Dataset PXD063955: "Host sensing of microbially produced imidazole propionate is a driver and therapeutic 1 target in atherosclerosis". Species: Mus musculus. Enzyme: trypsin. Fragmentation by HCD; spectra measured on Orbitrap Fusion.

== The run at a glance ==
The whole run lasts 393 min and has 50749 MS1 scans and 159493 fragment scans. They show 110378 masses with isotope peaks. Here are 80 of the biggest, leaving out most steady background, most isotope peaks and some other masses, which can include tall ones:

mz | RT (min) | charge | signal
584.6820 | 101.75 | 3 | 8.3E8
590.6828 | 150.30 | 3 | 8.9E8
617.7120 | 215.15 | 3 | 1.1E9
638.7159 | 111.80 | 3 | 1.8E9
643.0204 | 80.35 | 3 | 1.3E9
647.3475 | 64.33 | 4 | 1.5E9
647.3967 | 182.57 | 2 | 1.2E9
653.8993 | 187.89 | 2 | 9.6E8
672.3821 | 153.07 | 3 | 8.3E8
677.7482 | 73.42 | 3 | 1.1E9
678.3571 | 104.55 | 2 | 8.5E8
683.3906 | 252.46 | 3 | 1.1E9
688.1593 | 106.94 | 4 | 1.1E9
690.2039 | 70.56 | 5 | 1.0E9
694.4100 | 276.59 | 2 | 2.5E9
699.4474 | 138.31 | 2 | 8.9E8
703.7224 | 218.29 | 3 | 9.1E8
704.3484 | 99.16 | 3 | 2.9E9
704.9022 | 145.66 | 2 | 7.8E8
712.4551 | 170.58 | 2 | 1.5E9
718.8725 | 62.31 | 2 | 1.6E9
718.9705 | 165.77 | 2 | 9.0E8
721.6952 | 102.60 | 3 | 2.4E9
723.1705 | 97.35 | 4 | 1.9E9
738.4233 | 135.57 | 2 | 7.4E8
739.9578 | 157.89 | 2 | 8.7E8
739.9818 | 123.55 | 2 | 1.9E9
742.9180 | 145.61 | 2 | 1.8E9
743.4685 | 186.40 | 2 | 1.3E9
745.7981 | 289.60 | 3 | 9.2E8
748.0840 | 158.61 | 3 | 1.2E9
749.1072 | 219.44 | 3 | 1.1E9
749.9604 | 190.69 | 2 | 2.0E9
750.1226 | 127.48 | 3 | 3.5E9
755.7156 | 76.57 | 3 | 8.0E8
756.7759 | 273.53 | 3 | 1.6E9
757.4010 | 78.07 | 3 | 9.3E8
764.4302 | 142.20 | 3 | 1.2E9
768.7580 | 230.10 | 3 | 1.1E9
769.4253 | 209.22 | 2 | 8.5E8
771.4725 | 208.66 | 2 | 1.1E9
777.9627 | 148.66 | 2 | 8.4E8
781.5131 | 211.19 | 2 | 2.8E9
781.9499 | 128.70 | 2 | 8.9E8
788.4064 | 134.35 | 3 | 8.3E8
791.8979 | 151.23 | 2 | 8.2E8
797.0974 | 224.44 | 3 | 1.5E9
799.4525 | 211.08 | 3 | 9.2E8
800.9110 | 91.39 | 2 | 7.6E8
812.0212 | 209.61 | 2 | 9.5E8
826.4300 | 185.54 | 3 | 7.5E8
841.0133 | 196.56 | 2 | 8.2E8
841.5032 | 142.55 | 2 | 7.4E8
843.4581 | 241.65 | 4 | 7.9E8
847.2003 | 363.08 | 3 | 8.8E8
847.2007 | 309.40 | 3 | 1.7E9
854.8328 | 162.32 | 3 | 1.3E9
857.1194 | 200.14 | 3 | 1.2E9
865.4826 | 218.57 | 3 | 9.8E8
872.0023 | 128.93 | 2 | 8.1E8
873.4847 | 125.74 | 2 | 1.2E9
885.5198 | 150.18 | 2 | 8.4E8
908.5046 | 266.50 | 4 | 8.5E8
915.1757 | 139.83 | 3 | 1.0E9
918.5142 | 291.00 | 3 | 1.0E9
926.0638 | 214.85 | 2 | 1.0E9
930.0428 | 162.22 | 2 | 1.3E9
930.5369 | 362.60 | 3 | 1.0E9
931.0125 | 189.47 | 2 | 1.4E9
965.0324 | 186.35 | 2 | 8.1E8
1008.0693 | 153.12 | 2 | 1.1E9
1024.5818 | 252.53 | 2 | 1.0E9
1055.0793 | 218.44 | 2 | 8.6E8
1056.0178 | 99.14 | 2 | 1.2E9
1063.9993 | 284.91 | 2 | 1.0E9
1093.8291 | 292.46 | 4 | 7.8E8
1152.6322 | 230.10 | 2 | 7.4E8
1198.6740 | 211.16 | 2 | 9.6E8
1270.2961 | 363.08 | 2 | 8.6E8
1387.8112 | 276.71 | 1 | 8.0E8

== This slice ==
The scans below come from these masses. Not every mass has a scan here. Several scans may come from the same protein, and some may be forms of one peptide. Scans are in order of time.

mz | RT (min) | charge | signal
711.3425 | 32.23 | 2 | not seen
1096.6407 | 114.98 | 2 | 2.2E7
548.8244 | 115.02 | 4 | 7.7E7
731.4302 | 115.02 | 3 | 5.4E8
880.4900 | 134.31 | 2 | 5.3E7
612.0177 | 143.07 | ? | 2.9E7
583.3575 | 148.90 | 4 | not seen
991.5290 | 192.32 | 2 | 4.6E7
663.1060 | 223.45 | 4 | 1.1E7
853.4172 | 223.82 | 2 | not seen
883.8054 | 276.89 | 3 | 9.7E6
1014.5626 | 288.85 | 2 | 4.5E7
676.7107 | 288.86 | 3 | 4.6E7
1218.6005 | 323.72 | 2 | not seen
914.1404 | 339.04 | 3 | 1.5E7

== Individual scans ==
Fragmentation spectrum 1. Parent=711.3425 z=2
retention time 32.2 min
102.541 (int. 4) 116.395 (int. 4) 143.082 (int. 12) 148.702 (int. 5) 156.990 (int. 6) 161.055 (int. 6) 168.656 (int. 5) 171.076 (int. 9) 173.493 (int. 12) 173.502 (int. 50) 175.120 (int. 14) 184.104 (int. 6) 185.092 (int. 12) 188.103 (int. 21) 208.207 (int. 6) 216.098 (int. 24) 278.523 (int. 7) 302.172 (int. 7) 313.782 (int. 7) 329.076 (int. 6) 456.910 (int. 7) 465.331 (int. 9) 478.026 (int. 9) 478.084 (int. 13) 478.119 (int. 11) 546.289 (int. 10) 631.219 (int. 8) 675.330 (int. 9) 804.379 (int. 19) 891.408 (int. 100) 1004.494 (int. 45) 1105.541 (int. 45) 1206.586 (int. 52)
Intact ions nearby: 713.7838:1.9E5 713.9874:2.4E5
Peak assignments: none made
Best match: not identified

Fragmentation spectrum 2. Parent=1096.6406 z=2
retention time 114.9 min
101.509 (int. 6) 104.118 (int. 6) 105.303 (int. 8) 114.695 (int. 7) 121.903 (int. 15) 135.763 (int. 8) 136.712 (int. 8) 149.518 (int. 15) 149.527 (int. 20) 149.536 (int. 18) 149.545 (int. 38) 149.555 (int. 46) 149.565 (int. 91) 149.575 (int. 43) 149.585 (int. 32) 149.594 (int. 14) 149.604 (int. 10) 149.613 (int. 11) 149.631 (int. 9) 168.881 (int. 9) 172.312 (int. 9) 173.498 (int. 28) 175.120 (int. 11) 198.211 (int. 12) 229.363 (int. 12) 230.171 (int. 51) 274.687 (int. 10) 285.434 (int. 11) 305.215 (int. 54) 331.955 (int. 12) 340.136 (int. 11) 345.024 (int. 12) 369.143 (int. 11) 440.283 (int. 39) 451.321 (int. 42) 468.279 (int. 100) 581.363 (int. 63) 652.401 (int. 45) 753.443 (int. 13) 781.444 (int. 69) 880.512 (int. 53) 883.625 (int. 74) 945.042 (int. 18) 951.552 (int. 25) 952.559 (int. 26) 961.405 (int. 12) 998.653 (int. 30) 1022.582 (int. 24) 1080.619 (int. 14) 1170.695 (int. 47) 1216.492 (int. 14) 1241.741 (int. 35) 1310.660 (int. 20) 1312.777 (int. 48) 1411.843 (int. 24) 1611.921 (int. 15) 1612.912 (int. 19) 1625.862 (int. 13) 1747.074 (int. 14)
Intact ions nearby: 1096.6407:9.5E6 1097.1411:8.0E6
Peak assignments: 451.321 -> y1 | 883.625 -> y2 | 998.653 -> y3 | 1170.695 -> y5 | 1241.741 -> y6 | 1312.777 -> y7 | 1411.843 -> y8 | 1611.921 -> y10 | 468.279 -> b1 | 581.363 -> b2 | 652.401 -> b3 | 781.444 -> b4 | 880.512 -> b5 | 951.552 -> b6 | 1022.582 -> b7 | 440.283 -> a1 | 753.443 -> a4 | 305.215 -> cleaved tag | 952.559 -> b6+i | 1612.912 -> y10+i
Best match: [+304.2071]-YLAEVAAGDDK[+304.2071]K[+304.2071]
Estimated confidence: 99%
Protein: 14-3-3 protein zeta/delta (Ywhaz, P63101)

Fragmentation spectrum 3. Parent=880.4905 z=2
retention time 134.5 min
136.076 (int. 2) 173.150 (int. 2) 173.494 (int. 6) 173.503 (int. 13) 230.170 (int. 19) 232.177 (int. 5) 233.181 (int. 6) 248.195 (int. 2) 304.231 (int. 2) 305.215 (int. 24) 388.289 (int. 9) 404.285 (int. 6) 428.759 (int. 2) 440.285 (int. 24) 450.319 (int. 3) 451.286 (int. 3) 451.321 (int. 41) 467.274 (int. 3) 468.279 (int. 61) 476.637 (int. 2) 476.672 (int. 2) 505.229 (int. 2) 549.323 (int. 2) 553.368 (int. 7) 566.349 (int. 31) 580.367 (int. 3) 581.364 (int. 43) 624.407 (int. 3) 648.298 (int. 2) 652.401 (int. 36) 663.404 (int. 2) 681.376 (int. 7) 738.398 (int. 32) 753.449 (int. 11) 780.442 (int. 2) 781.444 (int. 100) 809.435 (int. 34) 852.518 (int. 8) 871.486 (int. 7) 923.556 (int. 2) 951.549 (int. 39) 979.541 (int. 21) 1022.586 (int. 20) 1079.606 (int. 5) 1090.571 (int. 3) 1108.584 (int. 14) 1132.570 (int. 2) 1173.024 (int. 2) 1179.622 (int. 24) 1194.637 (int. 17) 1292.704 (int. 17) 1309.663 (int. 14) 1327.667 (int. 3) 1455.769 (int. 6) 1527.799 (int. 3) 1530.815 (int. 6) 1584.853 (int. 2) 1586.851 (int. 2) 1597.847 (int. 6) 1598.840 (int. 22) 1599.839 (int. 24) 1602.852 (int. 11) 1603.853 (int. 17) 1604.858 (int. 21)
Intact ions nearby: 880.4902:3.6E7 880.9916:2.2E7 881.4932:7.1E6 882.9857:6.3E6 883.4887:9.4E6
Compared with scan 2, this peptide measures about 432.30 Da lighter. Recurring here: scan 2's b1, b2, b3, b4, b6, b7 and y1. Shifted by that mass: scan 2's y3 to 566.349 (y2 here), y5 to 738.398 (y4 here), y6 to 809.435 (y5 here), y8 to 979.541 (y7 here), y10 to 1179.622 (y9 here).
Peak assignments: 451.321 -> y1 | 566.349 -> y2 | 681.376 -> y3 | 738.398 -> y4 | 809.435 -> y5 | 979.541 -> y7 | 1108.584 -> y8 | 1179.622 -> y9 | 1292.704 -> y10 | 468.279 -> b1 | 581.364 -> b2 | 652.401 -> b3 | 781.444 -> b4 | 951.549 -> b6 | 1022.586 -> b7 | 1079.606 -> b8 | 1194.637 -> b9 | 1309.663 -> b10 | 549.323 -> y2-NH3 | 1090.571 -> y8-H2O | 440.285 -> a1 | 553.368 -> a2 | 624.407 -> a3 | 753.449 -> a4 | 923.556 -> a6 | 871.486 -> precursor-H2O(2+) | 136.076 -> immonium Y | 305.215 -> cleaved tag
Best match: [+304.2071]-YLAEVAAGDDK[+304.2071]
Estimated confidence: 99%
Protein: 14-3-3 protein zeta/delta (Ywhaz, P63101)

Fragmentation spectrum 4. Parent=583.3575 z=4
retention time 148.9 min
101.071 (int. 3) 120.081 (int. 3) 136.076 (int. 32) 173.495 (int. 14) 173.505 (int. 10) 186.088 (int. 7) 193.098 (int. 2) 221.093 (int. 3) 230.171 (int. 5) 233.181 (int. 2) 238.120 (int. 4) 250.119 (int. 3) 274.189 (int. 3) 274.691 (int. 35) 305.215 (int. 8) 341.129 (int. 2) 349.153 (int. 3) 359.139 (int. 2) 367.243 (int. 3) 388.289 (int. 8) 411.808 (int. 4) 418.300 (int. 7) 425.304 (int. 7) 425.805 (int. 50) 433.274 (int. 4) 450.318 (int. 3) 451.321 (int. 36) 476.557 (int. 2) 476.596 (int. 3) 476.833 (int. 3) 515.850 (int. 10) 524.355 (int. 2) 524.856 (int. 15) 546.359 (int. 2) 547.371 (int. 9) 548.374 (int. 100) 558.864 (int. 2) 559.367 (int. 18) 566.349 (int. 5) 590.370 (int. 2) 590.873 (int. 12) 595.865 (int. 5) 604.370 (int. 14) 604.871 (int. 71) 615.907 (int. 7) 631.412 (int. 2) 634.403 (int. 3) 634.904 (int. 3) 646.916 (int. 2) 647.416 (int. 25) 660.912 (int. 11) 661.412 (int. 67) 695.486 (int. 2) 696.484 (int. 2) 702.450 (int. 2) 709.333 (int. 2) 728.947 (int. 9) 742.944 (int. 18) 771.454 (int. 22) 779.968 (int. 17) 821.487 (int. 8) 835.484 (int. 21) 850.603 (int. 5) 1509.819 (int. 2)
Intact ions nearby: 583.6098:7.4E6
Peak assignments: 451.321 -> y1 | 548.374 -> y2 | 274.691 -> y2(2+) | 418.300 -> b1 | 850.603 -> b2 | 425.805 -> b2(2+) | 524.856 -> b4(2+) | 604.871 -> b5(2+) | 661.412 -> b6(2+) | 742.944 -> b7(2+) | 771.454 -> b8(2+) | 835.484 -> b9(2+) | 515.850 -> b4-H2O(2+) | 595.865 -> b5-H2O(2+) | 186.088 -> GQ internal | 193.098 -> YG-CO internal | 221.093 -> YG internal | 341.129 -> PTC[+57.0215]-H2O internal | 349.153 -> YGQ internal | 359.139 -> PTC[+57.0215] internal | 631.412 -> K[+304.2071]PT internal | 101.071 -> immonium Q | 136.076 -> immonium Y | 305.215 -> cleaved tag
Best match: [+304.2071]-LK[+304.2071]PTC[+57.0215]LYGQLPK[+304.2071]
Estimated confidence: 99%
Protein: Glutathione S-transferase P 1 (Gstp1, P19157) (or a close relative)

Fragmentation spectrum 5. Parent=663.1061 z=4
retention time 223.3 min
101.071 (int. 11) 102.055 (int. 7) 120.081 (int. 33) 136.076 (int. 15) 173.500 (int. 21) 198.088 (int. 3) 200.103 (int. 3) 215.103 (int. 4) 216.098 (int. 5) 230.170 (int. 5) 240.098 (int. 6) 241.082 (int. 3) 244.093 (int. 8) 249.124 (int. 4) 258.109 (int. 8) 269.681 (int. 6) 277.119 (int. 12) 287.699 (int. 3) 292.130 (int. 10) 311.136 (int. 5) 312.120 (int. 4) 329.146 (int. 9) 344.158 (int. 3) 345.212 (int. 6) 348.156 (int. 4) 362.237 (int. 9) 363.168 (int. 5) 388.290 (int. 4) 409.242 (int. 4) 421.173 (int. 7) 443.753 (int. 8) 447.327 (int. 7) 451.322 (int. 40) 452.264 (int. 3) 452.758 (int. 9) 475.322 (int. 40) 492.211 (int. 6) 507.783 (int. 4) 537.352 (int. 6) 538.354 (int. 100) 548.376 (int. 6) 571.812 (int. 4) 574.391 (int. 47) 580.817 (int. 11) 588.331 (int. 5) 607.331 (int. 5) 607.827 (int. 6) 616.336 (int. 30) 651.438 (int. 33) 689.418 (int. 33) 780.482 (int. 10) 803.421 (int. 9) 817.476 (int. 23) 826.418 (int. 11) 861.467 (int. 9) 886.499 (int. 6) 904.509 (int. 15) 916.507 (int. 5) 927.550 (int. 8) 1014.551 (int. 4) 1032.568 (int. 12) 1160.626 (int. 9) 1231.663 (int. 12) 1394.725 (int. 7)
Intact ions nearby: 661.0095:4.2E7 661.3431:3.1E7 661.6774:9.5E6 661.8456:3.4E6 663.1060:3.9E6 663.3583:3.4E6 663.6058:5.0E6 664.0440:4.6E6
Peak assignments: 451.322 -> y1 | 538.354 -> y2 | 269.681 -> y2(2+) | 651.438 -> y3 | 780.482 -> y4 | 927.550 -> y5 | 362.237 -> b1 | 475.322 -> b2 | 574.391 -> b3 | 689.418 -> b4 | 817.476 -> b5 | 904.509 -> b6 | 1032.568 -> b7 | 1160.626 -> b8 | 1231.663 -> b9 | 1394.725 -> b10 | 886.499 -> b6-H2O | 1014.551 -> b7-H2O | 447.327 -> a2 | 198.088 -> QS-H2O internal | 200.103 -> QA internal | 215.103 -> VD internal | 216.098 -> QS internal | 240.098 -> QE-H2O internal | 244.093 -> DQ internal | 249.124 -> FE-CO internal | 258.109 -> QE internal | 277.119 -> FE internal | 292.130 -> YQ internal | 311.136 -> QEA-H2O internal | 329.146 -> QEA internal | 344.158 -> QSQ internal | 348.156 -> EAF internal | 363.168 -> QAY internal | 421.173 -> YQE internal | 492.211 -> AYQE internal | 101.071 -> immonium Q | 102.055 -> immonium E | 120.081 -> immonium F | 136.076 -> immonium Y
Best match: [+304.2071]-GIVDQSQQAYQEAFEISK[+304.2071]
Estimated confidence: 99%
Protein: 14-3-3 protein zeta/delta (Ywhaz, P63101)

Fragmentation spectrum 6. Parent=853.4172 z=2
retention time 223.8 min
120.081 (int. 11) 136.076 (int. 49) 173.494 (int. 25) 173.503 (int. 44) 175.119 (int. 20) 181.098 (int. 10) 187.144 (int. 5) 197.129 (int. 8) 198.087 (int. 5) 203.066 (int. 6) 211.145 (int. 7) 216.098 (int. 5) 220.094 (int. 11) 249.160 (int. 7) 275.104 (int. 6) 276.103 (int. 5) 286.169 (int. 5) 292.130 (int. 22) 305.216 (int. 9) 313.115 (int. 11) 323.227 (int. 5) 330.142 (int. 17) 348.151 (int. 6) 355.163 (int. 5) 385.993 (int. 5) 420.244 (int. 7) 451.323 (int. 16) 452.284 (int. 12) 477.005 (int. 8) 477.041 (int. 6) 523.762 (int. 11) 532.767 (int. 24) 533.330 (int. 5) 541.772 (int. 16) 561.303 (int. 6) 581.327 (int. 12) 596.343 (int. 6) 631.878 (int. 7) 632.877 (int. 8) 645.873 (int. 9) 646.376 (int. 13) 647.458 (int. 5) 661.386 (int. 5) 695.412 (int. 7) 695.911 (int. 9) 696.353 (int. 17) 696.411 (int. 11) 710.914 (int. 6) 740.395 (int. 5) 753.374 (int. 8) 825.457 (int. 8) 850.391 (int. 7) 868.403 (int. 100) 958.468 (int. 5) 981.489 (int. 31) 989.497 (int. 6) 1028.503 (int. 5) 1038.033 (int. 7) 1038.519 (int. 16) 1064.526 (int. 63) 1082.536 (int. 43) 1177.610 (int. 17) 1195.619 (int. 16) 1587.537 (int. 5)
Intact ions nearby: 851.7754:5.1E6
Peak assignments: 220.094 -> y2 | 348.151 -> y3 | 452.284 -> b1 | 581.327 -> b2 | 696.353 -> b3 | 753.374 -> b4 | 868.403 -> b5 | 981.489 -> b6 | 1082.536 -> b7 | 1195.619 -> b8 | 203.066 -> y2-NH3 | 330.142 -> y3-H2O | 850.391 -> b5-H2O | 1064.526 -> b7-H2O | 1177.610 -> b8-H2O | 198.087 -> QS-H2O internal | 216.098 -> QS internal | 292.130 -> YQ internal | 120.081 -> immonium F | 136.076 -> immonium Y | 305.216 -> cleaved tag
Best match: [+304.2071]-FEDGDLTLYQSN
Estimated confidence: 99%
Protein: Glutathione S-transferase P 1 (Gstp1, P19157) (or a close relative)

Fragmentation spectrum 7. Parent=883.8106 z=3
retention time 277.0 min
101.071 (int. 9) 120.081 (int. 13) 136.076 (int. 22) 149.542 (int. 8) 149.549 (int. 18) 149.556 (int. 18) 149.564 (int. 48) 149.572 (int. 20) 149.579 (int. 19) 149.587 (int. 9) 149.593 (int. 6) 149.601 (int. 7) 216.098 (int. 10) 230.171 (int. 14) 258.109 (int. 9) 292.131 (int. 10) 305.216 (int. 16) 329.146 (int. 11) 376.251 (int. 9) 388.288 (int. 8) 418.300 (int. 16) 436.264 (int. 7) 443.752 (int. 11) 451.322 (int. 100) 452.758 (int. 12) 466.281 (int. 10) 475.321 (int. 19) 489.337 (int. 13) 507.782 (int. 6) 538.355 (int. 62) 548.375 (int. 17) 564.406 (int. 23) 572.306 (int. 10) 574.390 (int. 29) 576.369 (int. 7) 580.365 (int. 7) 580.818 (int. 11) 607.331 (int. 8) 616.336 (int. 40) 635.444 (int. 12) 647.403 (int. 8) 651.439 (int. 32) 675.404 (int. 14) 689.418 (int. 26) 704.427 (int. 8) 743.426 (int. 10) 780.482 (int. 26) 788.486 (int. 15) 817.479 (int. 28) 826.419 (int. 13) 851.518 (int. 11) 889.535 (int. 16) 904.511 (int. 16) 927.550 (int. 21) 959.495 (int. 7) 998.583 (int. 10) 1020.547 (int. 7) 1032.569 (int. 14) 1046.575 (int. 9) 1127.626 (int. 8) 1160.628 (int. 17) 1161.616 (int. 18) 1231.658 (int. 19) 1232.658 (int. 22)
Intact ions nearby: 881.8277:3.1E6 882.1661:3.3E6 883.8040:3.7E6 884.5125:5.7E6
The same neutral mass as scan 5, in a different charge state, but 54 min later. The peaks in common include that scan's b7, b8, b9, y1, y2, y3, y4 and y5.
Peak assignments: 451.322 -> y1 | 538.355 -> y2 | 651.439 -> y3 | 780.482 -> y4 | 927.550 -> y5 | 998.583 -> y6 | 1127.626 -> y7 | 475.321 -> b2 | 574.390 -> b3 | 689.418 -> b4 | 817.479 -> b5 | 904.511 -> b6 | 1032.569 -> b7 | 1160.628 -> b8 | 1231.658 -> b9 | 216.098 -> QS internal | 258.109 -> QE internal | 292.131 -> YQ internal | 329.146 -> QEA internal | 101.071 -> immonium Q | 120.081 -> immonium F | 136.076 -> immonium Y | 305.216 -> cleaved tag | 1232.658 -> b9+i
Best match: [+304.2071]-GIVDQSQQAYQEAFEISK[+304.2071]
Estimated confidence: 90%
Protein: 14-3-3 protein zeta/delta (Ywhaz, P63101)

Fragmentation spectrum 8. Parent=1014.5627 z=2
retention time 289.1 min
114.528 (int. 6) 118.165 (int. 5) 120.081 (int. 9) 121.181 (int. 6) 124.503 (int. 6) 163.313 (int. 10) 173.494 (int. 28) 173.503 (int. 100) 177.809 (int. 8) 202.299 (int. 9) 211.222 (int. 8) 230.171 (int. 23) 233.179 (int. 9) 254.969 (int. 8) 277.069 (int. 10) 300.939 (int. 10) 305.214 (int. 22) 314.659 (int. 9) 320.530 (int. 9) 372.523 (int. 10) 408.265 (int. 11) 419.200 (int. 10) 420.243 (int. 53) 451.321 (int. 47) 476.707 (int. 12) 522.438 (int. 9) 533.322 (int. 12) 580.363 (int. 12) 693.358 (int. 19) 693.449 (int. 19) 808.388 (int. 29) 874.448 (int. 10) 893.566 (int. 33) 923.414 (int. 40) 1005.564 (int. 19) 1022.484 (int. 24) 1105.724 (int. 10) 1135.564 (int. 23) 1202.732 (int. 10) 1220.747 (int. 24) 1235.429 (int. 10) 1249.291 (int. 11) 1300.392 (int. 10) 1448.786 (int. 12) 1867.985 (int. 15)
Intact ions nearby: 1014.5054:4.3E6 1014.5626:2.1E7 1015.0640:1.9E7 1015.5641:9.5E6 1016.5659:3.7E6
Peak assignments: 451.321 -> y1 | 580.363 -> y2 | 693.449 -> y3 | 893.566 -> y5 | 1105.724 -> y7 | 1220.747 -> y8 | 420.243 -> b1 | 533.322 -> b2 | 693.358 -> b3 | 808.388 -> b4 | 923.414 -> b5 | 1022.484 -> b6 | 1135.564 -> b7 | 1202.732 -> y8-H2O | 1005.564 -> precursor-H2O(2+) | 305.214 -> cleaved tag
Best match: [+304.2071]-DIC[+57.0215]N[+0.9840]DVLSLLEK[+304.2071]
Estimated confidence: 99%
Protein: 14-3-3 protein zeta/delta (Ywhaz, P63101)

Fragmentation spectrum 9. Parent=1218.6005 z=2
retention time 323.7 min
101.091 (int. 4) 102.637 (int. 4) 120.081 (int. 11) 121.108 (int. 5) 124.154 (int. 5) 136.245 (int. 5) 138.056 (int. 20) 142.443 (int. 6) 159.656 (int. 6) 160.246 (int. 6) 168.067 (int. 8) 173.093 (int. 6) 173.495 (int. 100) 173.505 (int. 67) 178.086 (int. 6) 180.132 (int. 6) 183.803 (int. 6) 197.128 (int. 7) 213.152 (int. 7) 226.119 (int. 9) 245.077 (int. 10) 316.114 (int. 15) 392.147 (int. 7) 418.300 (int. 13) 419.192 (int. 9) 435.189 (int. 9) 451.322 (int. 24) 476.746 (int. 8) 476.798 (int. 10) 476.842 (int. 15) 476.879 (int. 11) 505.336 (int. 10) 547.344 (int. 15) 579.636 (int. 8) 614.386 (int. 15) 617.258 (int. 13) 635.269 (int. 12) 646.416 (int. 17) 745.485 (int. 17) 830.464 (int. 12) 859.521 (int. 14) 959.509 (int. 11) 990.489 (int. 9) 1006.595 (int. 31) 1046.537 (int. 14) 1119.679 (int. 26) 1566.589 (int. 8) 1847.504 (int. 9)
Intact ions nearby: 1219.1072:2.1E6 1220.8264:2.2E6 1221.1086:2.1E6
Peak assignments: 451.322 -> y1 | 614.386 -> y2 | 830.464 -> y4 | 959.509 -> y5 | 1046.537 -> y6 | 173.093 -> b2 | 435.189 -> b4 | 635.269 -> b6 | 617.258 -> b6-H2O | 120.081 -> immonium F
Best match: TAFDEAIAELDTLSEESYK[+304.2071]
Estimated confidence: 90%
Protein: 14-3-3 protein zeta/delta (Ywhaz, P63101)

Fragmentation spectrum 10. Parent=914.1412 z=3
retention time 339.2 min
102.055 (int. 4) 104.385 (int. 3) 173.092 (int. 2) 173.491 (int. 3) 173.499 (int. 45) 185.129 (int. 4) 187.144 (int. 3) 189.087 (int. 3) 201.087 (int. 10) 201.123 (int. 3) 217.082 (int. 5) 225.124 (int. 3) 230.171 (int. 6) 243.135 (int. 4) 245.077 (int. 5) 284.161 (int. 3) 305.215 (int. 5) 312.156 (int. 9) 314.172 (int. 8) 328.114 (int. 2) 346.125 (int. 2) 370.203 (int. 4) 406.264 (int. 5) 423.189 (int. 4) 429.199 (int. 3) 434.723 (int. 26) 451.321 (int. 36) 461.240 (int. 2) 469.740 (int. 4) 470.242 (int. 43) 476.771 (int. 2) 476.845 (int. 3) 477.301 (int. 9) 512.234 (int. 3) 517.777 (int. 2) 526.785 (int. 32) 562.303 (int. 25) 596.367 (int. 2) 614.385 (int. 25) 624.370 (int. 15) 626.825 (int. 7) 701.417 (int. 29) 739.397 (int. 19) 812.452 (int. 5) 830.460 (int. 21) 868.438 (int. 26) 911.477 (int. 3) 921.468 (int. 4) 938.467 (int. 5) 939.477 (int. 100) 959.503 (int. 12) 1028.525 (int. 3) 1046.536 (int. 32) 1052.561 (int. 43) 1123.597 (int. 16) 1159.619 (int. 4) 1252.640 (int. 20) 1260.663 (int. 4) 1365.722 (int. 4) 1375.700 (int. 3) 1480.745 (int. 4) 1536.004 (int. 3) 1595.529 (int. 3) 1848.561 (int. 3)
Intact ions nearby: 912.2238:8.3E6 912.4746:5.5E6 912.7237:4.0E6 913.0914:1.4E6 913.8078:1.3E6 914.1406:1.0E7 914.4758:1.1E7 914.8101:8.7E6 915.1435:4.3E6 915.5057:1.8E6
Compared with scan 9, this peptide measures about 304.22 Da heavier. Recurring here: that scan's y1, y2, y4, y5 and y6. Shifted by that mass: scan 9's b2 to 477.301, b4 to 739.397, b6 to 939.477.
Peak assignments: 451.321 -> y1 | 614.385 -> y2 | 701.417 -> y3 | 830.460 -> y4 | 959.503 -> y5 | 1046.536 -> y6 | 1159.619 -> y7 | 1260.663 -> y8 | 1375.700 -> y9 | 406.264 -> b1 | 477.301 -> b2 | 624.370 -> b3 | 739.397 -> b4 | 868.438 -> b5 | 939.477 -> b6 | 1052.561 -> b7 | 1123.597 -> b8 | 1252.640 -> b9 | 1365.722 -> b10 | 1480.745 -> b11 | 812.452 -> y4-H2O | 1028.525 -> y6-H2O | 921.468 -> b6-H2O | 911.477 -> a6 | 173.092 -> EA-CO internal | 185.129 -> AI internal | 189.087 -> DT-CO internal | 201.087 -> EA internal | 201.123 -> LS internal | 217.082 -> DT internal | 225.124 -> EL-H2O internal | 243.135 -> EL internal | 245.077 -> DE internal | 314.172 -> EAI internal | 328.114 -> SEE-H2O internal | 346.125 -> SEE internal | 429.199 -> DEAI internal | 102.055 -> immonium E | 305.215 -> cleaved tag
Best match: [+304.2071]-TAFDEAIAELDTLSEESYK[+304.2071]
Estimated confidence: 99%
Protein: 14-3-3 protein zeta/delta (Ywhaz, P63101)

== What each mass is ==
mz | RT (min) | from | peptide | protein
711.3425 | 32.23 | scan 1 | not assigned | -
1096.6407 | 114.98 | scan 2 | [+304.2071]-YLAEVAAGDDK[+304.2071]K[+304.2071] | Ywhaz
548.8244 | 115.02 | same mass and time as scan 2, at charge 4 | [+304.2071]-YLAEVAAGDDK[+304.2071]K[+304.2071] | Ywhaz
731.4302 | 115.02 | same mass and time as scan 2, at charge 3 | [+304.2071]-YLAEVAAGDDK[+304.2071]K[+304.2071] | Ywhaz
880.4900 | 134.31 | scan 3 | [+304.2071]-YLAEVAAGDDK[+304.2071] | Ywhaz
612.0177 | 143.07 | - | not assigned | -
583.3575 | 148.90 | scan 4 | [+304.2071]-LK[+304.2071]PTC[+57.0215]LYGQLPK[+304.2071] | Gstp1 (or a close relative)
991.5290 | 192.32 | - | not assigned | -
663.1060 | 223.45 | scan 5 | [+304.2071]-GIVDQSQQAYQEAFEISK[+304.2071] | Ywhaz
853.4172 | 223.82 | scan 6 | [+304.2071]-FEDGDLTLYQSN | Gstp1 (or a close relative)
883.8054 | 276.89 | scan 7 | [+304.2071]-GIVDQSQQAYQEAFEISK[+304.2071] | Ywhaz
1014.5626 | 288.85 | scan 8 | [+304.2071]-DIC[+57.0215]N[+0.9840]DVLSLLEK[+304.2071] | Ywhaz
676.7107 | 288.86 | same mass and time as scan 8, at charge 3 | [+304.2071]-DIC[+57.0215]N[+0.9840]DVLSLLEK[+304.2071] | Ywhaz
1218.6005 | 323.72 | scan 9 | TAFDEAIAELDTLSEESYK[+304.2071] | Ywhaz
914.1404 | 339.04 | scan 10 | [+304.2071]-TAFDEAIAELDTLSEESYK[+304.2071] | Ywhaz

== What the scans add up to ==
- Scans 2, 3, 5, 7, 8, 9 and 10: 5 peptides of 14-3-3 protein zeta/delta (Ywhaz, P63101). These scans cover residues 92-103, 128-157 and 194-212 of its 245 residues.
- Scans 4 and 6: 2 peptides of Glutathione S-transferase P 1 (Gstp1, P19157). These scans cover residues 44-67 of its 210 residues. Each could also come from a close relative.